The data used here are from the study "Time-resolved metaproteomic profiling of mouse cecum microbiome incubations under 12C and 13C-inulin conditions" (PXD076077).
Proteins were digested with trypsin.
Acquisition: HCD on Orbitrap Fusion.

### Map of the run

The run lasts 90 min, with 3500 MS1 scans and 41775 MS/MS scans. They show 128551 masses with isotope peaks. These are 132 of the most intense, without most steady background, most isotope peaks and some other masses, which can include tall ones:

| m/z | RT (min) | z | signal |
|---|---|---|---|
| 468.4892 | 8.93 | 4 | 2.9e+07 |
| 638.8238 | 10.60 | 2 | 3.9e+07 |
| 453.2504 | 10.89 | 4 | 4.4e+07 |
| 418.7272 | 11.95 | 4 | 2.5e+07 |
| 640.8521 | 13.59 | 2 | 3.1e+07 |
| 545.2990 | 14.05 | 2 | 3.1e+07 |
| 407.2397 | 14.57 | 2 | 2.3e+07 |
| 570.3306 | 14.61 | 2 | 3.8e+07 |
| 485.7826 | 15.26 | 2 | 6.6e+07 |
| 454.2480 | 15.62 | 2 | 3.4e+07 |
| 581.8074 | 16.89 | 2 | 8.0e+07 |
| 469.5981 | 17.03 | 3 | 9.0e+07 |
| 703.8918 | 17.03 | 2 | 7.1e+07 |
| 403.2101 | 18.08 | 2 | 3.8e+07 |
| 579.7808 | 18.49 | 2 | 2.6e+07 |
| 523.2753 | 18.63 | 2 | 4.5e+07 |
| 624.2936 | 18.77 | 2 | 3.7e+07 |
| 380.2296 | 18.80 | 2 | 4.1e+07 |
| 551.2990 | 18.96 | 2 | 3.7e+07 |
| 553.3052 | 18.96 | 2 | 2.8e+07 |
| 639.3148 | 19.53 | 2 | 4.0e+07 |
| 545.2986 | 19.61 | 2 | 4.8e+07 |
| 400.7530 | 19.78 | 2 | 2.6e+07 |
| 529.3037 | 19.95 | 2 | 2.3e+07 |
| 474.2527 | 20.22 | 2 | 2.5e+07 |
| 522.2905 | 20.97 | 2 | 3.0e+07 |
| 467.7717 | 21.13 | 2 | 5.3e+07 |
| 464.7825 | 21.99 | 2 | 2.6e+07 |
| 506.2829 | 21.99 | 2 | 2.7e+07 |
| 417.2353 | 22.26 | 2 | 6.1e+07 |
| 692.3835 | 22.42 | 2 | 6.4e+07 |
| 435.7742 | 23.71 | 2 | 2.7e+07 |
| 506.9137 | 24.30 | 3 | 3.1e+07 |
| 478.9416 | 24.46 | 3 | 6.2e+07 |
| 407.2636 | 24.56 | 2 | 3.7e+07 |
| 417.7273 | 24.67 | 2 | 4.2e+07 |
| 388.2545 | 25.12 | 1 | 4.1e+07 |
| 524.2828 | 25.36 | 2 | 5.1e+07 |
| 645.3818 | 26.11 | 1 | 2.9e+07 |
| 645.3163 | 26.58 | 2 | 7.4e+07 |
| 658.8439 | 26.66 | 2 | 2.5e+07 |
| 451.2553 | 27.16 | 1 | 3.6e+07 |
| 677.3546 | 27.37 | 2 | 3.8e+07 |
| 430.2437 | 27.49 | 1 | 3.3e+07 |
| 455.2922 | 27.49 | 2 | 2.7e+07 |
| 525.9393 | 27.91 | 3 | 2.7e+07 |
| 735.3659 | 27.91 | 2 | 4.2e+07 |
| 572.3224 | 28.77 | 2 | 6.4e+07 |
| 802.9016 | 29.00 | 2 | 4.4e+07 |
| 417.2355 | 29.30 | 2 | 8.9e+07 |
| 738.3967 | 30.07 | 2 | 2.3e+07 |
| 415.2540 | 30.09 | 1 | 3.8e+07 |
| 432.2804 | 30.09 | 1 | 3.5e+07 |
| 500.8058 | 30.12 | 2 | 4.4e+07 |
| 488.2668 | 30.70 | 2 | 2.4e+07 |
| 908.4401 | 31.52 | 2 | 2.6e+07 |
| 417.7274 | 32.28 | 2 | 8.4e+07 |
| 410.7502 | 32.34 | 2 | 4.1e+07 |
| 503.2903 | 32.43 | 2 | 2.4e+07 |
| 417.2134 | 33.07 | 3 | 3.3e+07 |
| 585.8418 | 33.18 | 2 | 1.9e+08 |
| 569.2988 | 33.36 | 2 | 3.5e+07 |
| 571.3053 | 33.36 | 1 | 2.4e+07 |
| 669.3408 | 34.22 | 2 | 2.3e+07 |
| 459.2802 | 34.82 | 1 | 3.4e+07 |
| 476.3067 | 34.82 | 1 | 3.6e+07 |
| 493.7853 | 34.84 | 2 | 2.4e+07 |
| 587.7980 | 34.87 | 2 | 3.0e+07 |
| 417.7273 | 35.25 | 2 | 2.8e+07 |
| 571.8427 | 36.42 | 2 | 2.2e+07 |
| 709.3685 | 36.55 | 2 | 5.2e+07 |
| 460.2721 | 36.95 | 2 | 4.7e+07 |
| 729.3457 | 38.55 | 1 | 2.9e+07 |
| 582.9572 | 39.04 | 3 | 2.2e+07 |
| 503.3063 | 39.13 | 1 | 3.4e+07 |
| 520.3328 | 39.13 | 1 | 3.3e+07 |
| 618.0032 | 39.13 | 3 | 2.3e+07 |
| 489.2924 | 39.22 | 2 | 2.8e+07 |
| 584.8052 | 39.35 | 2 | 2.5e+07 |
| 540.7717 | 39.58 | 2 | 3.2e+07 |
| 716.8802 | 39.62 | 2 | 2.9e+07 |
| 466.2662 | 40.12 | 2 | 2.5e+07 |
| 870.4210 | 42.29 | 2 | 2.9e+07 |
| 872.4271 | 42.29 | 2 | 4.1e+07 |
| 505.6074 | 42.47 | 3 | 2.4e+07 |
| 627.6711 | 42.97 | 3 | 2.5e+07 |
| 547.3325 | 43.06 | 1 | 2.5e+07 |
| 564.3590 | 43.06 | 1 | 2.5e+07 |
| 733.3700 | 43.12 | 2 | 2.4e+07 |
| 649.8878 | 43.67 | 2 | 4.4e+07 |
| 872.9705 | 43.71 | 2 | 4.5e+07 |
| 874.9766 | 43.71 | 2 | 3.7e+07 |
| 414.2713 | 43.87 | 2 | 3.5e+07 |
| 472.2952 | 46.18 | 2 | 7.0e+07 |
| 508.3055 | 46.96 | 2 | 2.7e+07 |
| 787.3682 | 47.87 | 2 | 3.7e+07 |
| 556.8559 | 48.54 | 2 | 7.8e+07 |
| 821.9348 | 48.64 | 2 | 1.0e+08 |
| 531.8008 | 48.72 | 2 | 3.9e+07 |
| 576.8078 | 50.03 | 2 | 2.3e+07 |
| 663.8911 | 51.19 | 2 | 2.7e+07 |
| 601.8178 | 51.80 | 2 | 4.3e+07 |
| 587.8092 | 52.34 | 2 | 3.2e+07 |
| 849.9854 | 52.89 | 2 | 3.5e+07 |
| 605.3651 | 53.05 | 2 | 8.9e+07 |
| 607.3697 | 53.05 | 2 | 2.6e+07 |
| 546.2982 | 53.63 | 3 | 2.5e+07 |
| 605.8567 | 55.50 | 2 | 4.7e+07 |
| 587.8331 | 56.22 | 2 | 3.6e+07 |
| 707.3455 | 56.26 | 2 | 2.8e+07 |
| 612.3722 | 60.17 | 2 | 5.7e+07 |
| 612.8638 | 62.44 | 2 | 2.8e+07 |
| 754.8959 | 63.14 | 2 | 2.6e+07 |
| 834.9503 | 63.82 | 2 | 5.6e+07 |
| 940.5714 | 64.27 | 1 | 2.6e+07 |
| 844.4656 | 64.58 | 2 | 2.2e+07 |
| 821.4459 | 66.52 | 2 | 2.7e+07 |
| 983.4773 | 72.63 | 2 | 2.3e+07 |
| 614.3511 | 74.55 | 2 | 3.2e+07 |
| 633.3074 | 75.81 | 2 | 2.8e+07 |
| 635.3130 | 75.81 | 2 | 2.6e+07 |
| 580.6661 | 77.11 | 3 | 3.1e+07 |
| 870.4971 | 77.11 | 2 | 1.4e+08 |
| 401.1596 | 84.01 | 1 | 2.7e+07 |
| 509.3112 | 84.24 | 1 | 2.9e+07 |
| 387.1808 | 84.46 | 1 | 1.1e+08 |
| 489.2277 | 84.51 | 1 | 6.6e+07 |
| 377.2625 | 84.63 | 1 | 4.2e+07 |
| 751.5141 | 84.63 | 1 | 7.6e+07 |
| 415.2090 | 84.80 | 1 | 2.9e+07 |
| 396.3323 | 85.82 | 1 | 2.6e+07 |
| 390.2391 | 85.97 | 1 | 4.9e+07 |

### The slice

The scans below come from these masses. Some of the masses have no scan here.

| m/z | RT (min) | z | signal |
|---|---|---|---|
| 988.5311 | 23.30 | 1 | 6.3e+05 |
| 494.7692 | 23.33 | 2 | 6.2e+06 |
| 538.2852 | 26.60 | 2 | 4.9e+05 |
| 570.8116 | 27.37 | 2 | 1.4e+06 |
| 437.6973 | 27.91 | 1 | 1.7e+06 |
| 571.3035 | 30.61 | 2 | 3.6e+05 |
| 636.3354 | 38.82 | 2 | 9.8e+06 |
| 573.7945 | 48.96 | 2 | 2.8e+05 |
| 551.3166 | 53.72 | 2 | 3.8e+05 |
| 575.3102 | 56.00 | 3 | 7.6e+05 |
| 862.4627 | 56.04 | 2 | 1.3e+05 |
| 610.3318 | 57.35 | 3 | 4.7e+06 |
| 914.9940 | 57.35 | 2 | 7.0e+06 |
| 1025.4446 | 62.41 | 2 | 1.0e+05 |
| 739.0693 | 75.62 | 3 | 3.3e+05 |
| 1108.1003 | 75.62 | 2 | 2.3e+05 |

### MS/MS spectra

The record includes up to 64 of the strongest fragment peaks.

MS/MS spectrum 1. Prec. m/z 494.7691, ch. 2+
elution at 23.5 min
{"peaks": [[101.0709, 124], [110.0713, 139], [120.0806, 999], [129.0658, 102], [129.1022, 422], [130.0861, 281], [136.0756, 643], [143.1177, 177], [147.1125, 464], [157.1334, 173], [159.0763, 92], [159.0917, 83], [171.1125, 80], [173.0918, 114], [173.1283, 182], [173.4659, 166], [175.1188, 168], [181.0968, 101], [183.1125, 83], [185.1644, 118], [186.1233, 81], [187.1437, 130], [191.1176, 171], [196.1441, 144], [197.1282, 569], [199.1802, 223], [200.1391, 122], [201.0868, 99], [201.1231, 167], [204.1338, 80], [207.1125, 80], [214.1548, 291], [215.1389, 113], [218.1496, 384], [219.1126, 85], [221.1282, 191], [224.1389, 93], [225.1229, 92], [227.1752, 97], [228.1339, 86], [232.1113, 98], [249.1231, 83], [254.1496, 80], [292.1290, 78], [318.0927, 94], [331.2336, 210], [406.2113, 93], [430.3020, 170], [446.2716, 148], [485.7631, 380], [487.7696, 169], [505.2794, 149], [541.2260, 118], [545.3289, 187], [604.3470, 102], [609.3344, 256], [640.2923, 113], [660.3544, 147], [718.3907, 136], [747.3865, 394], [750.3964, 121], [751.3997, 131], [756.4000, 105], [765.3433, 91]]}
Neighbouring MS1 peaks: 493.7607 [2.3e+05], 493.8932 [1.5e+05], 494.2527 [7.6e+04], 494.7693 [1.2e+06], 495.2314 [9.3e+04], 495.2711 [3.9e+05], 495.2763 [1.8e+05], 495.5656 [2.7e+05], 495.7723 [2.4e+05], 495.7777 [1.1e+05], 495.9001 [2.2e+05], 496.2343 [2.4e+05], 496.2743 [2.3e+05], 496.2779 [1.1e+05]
Interpretation: QLSDDVLAK (confidence 99%)
Assignments:
101.0709 → a1
129.1022 → y1-H2O
130.0861 → y1-NH3
147.1125 → y1
200.1391 → y2-H2O
201.1231 → y2-NH3
214.1548 → a2
218.1496 → y2
224.1389 → b2-H2O
225.1229 → b2-NH3
318.0927 → internal SDD
331.2336 → y3
430.3020 → y4
485.7631 → precursor-H2O++
541.2260 → b5-H2O
545.3289 → y5
640.2923 → b6-H2O
660.3544 → y6
747.3865 → y7

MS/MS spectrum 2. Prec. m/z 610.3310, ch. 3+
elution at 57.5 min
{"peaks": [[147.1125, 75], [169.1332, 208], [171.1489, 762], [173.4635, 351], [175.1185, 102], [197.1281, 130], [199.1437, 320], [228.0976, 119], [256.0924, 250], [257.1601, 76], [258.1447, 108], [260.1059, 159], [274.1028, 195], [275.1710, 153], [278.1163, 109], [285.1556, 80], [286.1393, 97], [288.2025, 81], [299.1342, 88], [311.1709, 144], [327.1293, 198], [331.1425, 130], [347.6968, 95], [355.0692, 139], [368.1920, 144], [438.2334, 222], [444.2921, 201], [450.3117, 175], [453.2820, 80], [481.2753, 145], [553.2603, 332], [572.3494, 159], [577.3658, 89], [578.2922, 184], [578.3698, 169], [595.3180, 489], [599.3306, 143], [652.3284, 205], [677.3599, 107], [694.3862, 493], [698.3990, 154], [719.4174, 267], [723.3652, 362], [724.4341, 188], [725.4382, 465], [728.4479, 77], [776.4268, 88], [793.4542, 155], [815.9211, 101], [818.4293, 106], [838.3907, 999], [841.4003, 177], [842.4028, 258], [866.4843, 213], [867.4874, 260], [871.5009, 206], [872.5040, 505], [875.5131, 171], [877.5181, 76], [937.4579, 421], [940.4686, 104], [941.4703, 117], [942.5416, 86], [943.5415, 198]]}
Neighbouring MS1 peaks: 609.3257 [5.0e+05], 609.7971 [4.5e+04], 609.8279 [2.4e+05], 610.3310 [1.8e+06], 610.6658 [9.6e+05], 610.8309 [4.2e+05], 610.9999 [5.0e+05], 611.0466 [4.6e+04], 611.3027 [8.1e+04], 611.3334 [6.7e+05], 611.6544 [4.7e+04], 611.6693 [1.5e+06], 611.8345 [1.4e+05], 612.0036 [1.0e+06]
Interpretation: VVPVNGLNVVDAVDYQK (confidence 99%)
Assignments:
147.1125 → y1
171.1489 → a2
199.1437 → b2
257.1601 → y2-H2O
258.1447 → y2-NH3
275.1710 → y2
285.1556 → internal NGL
286.1393 → internal VDA
311.1709 → internal PVN
368.1920 → internal PVNG
438.2334 → y3
481.2753 → internal PVNGL
553.2603 → y4
595.3180 → internal PVNGLN
652.3284 → y5
723.3652 → y6
776.4268 → b8-NH3
793.4542 → b8
815.9211 → y15++
838.3907 → y7
937.4579 → y8

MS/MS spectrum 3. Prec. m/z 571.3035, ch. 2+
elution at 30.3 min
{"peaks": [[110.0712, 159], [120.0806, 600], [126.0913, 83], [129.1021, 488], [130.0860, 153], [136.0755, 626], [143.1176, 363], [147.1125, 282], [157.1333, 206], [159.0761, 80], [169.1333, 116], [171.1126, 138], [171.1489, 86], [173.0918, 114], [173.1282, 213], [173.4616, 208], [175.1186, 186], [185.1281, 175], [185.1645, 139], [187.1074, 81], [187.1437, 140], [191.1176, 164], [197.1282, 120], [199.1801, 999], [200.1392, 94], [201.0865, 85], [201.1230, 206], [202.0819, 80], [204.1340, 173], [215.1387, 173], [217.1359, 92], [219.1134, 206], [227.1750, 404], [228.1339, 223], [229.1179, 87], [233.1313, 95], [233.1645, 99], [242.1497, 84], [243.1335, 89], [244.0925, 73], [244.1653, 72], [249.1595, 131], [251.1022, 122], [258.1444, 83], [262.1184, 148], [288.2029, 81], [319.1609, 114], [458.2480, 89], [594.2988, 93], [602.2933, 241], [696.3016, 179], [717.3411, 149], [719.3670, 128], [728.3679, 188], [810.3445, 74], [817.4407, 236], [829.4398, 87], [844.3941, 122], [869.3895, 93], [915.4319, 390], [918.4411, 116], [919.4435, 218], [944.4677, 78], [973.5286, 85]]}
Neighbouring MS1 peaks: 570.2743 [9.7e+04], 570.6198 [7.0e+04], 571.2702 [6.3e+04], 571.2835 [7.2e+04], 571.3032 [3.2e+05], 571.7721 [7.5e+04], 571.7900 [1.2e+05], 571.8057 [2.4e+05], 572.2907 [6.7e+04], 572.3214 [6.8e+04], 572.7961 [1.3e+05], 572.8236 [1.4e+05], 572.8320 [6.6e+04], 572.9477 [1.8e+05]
Interpretation: IIAGANPWN[Deamidated]GK (confidence 99%)
Assignments:
129.1021 → y1-H2O
130.0860 → y1-NH3
147.1125 → y1
187.1074 → y2-NH3
199.1801 → a2
204.1340 → y2
227.1750 → b2
242.1497 → internal IAG
319.1609 → y3
602.2933 → y5
844.3941 → y8
915.4319 → y9

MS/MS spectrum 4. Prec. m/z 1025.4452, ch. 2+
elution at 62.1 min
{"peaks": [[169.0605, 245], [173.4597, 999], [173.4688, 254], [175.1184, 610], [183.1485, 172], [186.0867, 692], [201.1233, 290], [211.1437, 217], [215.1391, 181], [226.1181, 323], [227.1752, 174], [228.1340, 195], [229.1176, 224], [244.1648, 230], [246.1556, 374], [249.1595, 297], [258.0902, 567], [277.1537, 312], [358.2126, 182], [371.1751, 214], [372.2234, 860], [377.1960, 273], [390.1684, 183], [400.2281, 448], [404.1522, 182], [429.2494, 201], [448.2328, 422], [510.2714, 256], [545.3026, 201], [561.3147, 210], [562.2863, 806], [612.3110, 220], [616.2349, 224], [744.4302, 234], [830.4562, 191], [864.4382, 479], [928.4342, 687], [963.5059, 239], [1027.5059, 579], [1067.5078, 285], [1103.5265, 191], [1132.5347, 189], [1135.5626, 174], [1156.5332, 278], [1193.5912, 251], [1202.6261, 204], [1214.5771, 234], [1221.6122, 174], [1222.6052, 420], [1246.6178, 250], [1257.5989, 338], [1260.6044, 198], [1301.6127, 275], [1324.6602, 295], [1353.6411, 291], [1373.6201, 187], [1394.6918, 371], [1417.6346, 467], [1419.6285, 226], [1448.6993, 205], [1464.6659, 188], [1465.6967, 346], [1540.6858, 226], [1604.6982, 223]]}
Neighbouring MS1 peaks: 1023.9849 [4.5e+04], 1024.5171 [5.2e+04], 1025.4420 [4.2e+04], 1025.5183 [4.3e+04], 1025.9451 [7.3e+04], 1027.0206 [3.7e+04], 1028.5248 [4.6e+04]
Interpretation: ANFNGEC[Carbamidomethyl]TEVGM[Oxidation]YLAMAR (confidence 99%)
Assignments:
169.0605 → b2-NH3
175.1184 → y1
186.0867 → b2
246.1556 → y2
377.1960 → y3
448.2328 → y4
561.3147 → y5
616.2349 → b6-NH3
864.4382 → y8-CH4SO
928.4342 → y8
963.5059 → y9-CH4SO
1027.5059 → y9
1193.5912 → y11-CH4SO
1257.5989 → y11
1417.6346 → y12

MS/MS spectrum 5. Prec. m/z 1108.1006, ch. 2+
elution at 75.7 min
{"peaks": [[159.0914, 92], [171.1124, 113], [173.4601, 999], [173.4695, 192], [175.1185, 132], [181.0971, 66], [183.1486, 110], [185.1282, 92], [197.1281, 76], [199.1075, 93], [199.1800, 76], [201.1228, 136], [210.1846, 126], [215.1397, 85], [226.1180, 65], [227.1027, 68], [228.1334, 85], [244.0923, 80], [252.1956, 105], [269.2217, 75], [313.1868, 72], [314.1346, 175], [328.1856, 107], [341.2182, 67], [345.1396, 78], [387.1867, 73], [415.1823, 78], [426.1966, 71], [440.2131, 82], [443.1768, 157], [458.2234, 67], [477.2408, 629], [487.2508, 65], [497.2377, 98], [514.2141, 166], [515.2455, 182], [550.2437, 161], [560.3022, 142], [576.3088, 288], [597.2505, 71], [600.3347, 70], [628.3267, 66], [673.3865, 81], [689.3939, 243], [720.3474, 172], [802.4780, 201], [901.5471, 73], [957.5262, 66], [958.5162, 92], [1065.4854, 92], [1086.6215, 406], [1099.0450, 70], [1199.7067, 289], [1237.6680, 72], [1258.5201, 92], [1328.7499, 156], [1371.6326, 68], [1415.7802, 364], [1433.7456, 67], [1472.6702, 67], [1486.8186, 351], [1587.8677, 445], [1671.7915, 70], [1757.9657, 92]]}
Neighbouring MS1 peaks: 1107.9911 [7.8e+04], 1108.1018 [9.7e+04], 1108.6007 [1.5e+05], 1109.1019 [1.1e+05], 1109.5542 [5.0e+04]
Interpretation: ALSDAGITASELGQVLLVGGSTR (confidence 99%)
Assignments:
171.1124 → internal GI
175.1185 → y1
185.1282 → b2
197.1281 → internal IT-H2O
201.1228 → internal LS
215.1397 → internal IT
228.1334 → internal QV
244.0923 → internal DAG
341.2182 → internal QVL
387.1867 → b4
440.2131 → b5-H2O
458.2234 → b5
477.2408 → y5
487.2508 → a6
497.2377 → b6-H2O
515.2455 → b6
576.3088 → y6
600.3347 → a7
628.3267 → b7
689.3939 → y7
802.4780 → y8
901.5471 → y9
1086.6215 → y11
1199.7067 → y12
1328.7499 → y13
1415.7802 → y14
1486.8186 → y15
1587.8677 → y16
1757.9657 → y18

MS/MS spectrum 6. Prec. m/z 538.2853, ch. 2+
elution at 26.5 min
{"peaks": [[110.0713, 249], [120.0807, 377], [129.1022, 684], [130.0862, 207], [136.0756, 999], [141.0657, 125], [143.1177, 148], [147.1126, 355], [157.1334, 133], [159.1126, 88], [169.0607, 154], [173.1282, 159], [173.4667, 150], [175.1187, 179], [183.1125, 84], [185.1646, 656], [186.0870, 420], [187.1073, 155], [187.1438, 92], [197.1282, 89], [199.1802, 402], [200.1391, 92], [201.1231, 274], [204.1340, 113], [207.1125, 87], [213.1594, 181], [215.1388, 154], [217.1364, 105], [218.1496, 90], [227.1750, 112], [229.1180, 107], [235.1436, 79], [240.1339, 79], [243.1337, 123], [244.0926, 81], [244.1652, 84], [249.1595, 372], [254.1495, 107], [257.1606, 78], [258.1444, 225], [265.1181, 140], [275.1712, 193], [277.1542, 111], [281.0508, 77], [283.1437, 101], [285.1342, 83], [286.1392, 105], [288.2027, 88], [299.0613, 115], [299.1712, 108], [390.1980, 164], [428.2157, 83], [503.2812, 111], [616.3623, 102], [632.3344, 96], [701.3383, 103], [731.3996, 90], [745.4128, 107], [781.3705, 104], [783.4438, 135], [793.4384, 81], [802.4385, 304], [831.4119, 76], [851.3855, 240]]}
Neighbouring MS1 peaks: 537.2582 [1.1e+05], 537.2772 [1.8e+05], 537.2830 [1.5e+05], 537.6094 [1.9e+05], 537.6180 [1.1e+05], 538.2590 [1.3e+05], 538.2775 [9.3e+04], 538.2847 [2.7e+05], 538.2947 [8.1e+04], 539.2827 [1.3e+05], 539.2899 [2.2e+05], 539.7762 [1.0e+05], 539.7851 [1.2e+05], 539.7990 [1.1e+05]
Interpretation: TLDEIDLAGK isolated at M+1 (confidence 85%)
Assignments:
129.1022 → y1-H2O
130.0862 → y1-NH3
147.1126 → y1
187.1073 → y2-NH3
187.1438 → a2
197.1282 → b2-H2O
204.1340 → y2
215.1388 → b2
257.1606 → y3-H2O
258.1444 → y3-NH3
275.1712 → y3
503.2812 → y5
616.3623 → y6
745.4128 → y7

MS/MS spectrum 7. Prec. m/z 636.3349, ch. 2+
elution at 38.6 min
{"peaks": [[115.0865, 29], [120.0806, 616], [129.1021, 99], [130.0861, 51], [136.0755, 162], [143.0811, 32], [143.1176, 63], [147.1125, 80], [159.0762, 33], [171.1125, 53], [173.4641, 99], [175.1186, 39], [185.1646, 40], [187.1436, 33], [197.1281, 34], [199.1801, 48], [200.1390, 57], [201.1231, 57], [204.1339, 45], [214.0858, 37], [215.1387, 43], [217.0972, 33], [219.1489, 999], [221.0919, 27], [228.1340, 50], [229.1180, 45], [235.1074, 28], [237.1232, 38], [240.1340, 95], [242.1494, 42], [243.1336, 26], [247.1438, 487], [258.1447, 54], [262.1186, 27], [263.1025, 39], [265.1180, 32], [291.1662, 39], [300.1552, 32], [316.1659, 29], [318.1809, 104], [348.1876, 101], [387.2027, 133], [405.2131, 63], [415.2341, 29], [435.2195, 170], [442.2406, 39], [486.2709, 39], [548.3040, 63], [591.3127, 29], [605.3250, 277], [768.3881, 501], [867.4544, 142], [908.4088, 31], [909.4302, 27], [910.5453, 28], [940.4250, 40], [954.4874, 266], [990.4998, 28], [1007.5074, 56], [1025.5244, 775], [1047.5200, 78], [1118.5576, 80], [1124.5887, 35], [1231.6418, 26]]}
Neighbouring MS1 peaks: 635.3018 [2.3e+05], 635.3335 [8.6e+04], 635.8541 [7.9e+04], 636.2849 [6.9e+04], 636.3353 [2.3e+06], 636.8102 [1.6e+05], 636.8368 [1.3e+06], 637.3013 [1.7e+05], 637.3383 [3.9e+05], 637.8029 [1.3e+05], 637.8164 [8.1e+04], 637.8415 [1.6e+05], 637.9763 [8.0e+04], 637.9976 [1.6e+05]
Interpretation: FVSSKEIYNGK (confidence 60%)
Assignments:
120.0806 → immonium F
129.1021 → y1-H2O
130.0861 → y1-NH3
136.0755 → immonium Y
147.1125 → y1
204.1339 → y2
215.1387 → internal EI-CO
219.1489 → a2
240.1340 → internal KE-H2O
243.1336 → internal EI
247.1438 → b2
258.1447 → internal KE
316.1659 → b3-H2O
954.4874 → b8
1007.5074 → y9-H2O
1025.5244 → y9
1124.5887 → y10

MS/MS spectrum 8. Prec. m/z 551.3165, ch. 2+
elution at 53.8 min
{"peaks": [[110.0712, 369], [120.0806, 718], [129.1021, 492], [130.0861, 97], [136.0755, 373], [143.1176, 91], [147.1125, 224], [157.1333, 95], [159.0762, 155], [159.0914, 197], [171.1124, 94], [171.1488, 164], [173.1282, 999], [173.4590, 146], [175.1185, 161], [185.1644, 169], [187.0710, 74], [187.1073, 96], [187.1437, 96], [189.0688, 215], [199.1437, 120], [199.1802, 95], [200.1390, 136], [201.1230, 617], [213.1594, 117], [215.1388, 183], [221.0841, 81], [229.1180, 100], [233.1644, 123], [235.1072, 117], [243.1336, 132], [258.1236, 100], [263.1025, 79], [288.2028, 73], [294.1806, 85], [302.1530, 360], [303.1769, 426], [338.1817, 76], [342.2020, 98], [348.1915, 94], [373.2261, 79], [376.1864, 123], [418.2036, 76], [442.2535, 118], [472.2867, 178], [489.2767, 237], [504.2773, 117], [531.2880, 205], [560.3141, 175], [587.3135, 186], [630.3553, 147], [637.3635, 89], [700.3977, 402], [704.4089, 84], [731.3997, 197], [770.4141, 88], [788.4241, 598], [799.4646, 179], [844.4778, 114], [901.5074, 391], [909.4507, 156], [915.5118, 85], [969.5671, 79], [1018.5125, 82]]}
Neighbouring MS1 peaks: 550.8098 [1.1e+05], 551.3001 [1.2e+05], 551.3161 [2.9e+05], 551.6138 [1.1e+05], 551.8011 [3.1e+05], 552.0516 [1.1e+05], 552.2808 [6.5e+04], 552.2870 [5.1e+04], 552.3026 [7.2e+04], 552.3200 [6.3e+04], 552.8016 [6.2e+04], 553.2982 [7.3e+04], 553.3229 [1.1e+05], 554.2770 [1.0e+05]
Interpretation: not identified

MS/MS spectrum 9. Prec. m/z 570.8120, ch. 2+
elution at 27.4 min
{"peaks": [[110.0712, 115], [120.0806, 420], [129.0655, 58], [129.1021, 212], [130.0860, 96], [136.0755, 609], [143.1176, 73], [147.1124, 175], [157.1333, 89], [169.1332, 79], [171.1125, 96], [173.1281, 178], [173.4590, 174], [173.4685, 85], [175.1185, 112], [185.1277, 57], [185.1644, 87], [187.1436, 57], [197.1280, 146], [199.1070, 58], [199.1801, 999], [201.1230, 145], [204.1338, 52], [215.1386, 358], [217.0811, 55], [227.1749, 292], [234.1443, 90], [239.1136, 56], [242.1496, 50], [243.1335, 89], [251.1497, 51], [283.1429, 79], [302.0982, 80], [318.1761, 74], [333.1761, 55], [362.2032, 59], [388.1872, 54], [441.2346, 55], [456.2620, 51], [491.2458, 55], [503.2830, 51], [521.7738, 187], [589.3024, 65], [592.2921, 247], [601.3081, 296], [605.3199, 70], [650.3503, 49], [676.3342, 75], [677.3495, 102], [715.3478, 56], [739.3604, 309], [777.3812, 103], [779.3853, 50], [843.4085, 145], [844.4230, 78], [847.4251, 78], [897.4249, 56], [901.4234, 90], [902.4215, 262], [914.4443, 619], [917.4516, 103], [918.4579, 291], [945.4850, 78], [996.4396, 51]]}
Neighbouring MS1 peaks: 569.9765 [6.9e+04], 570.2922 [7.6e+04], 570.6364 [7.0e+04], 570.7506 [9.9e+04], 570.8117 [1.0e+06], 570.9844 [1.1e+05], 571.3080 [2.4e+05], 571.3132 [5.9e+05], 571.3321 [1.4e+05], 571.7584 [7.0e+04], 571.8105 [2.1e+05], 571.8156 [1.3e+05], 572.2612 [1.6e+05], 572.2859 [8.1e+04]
Relative to scan 3, this peptide measures about 0.98 Da lighter. Recurring here: scan 3's b2, y1 and y2. Shifted by that mass: scan 3's y3 to 318.1761, y5 to 601.3081, y8 to 843.4085, y9 to 914.4443.
Interpretation: IIAGANPWNGK (confidence 99%)
Assignments:
129.1021 → y1-H2O
130.0860 → y1-NH3
147.1124 → y1
199.1801 → a2
204.1338 → y2
227.1749 → b2
242.1496 → internal IAG
318.1761 → y3
601.3081 → y5
715.3478 → y6
843.4085 → y8
897.4249 → y9-NH3
914.4443 → y9

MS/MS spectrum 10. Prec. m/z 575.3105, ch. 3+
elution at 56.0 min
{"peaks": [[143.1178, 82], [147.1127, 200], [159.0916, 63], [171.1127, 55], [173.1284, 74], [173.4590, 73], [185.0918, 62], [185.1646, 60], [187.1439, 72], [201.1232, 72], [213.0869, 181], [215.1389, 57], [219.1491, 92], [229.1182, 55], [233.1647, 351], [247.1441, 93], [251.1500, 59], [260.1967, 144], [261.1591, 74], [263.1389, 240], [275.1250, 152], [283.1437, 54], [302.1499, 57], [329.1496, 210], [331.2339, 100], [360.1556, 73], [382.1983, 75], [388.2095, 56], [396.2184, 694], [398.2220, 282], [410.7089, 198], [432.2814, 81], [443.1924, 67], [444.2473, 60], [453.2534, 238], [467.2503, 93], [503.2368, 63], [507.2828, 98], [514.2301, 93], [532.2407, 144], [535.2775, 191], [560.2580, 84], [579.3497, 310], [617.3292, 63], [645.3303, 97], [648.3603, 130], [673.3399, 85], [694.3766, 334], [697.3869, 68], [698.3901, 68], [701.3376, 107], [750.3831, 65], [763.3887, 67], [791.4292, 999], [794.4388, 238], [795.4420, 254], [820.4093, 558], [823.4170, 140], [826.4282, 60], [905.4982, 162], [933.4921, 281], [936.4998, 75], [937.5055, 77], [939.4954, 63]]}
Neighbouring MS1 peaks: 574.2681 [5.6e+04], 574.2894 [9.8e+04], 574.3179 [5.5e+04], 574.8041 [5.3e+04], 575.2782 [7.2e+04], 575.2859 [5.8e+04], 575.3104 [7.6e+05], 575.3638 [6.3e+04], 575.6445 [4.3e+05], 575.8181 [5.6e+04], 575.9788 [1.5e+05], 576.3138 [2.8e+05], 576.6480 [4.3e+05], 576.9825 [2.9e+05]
Interpretation: FIHHIDGLPDFTALK (confidence 99%)
Assignments:
143.1178 → internal GL-CO
147.1127 → y1
171.1127 → internal GL
185.0918 → internal PD-CO
201.1232 → internal ID-CO
213.0869 → internal PD
229.1182 → internal ID
233.1647 → a2
251.1500 → internal IH
260.1967 → y2
261.1591 → b2
275.1250 → internal HH
331.2339 → y3
360.1556 → internal PDF
382.1983 → b6++
388.2095 → internal IHH
396.2184 → y7++
398.2220 → b3
410.7089 → b7++
432.2814 → y4
444.2473 → y8-NH3++
467.2503 → b8++
503.2368 → internal HHID
507.2828 → a4
532.2407 → internal PDFTA
535.2775 → b4
579.3497 → y5
648.3603 → b5
694.3766 → y6
763.3887 → b6
791.4292 → y7
820.4093 → b7
905.4982 → a8
933.4921 → b8

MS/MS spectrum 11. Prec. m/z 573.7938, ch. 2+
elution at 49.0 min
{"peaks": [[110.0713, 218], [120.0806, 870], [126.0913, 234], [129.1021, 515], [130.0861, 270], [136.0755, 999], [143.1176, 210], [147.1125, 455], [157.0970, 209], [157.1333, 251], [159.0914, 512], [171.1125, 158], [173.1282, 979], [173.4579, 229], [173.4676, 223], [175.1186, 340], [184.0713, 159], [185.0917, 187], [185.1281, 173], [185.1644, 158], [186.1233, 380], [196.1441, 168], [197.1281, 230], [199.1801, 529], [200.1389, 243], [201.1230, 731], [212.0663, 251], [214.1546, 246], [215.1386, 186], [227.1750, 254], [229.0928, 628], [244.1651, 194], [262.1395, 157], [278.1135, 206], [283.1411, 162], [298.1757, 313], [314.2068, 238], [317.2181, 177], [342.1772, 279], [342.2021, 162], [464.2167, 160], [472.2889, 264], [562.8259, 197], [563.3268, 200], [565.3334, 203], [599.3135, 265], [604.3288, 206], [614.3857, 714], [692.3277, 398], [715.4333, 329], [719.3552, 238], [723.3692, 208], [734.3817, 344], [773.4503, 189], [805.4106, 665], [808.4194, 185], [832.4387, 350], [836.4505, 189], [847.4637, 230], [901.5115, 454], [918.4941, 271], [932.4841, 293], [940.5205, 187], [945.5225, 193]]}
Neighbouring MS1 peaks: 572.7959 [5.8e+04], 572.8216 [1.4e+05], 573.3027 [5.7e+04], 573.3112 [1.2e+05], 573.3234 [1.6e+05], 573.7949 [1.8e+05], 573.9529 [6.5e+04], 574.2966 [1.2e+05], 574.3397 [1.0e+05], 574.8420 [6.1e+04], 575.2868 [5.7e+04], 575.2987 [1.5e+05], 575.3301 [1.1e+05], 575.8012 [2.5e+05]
Interpretation: NNIIDIMADK (confidence 99%)
Assignments:
129.1021 → y1-H2O
130.0861 → y1-NH3
147.1125 → y1
212.0663 → b2-NH3
229.0928 → b2
262.1395 → y2
342.1772 → b3
464.2167 → y4
692.3277 → y6
805.4106 → y7
918.4941 → y8

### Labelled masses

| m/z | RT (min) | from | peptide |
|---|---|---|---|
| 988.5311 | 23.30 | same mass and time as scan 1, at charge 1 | QLSDDVLAK |
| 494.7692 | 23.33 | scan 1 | QLSDDVLAK |
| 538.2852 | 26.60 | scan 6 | TLDEIDLAGK isolated at M+1 |
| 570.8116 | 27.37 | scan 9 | IIAGANPWNGK |
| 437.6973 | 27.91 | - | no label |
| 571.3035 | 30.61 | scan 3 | IIAGANPWN[Deamidated]GK |
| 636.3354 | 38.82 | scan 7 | FVSSKEIYNGK (uncertain) |
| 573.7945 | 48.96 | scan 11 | NNIIDIMADK |
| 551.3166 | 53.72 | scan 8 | no label |
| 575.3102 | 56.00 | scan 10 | FIHHIDGLPDFTALK |
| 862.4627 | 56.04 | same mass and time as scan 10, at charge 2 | FIHHIDGLPDFTALK |
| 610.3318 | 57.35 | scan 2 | VVPVNGLNVVDAVDYQK |
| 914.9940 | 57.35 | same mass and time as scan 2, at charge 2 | VVPVNGLNVVDAVDYQK |
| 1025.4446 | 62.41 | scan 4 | ANFNGEC[Carbamidomethyl]TEVGM[Oxidation]YLAMAR |
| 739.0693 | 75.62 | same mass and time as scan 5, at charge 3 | ALSDAGITASELGQVLLVGGSTR |
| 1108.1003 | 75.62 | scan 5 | ALSDAGITASELGQVLLVGGSTR |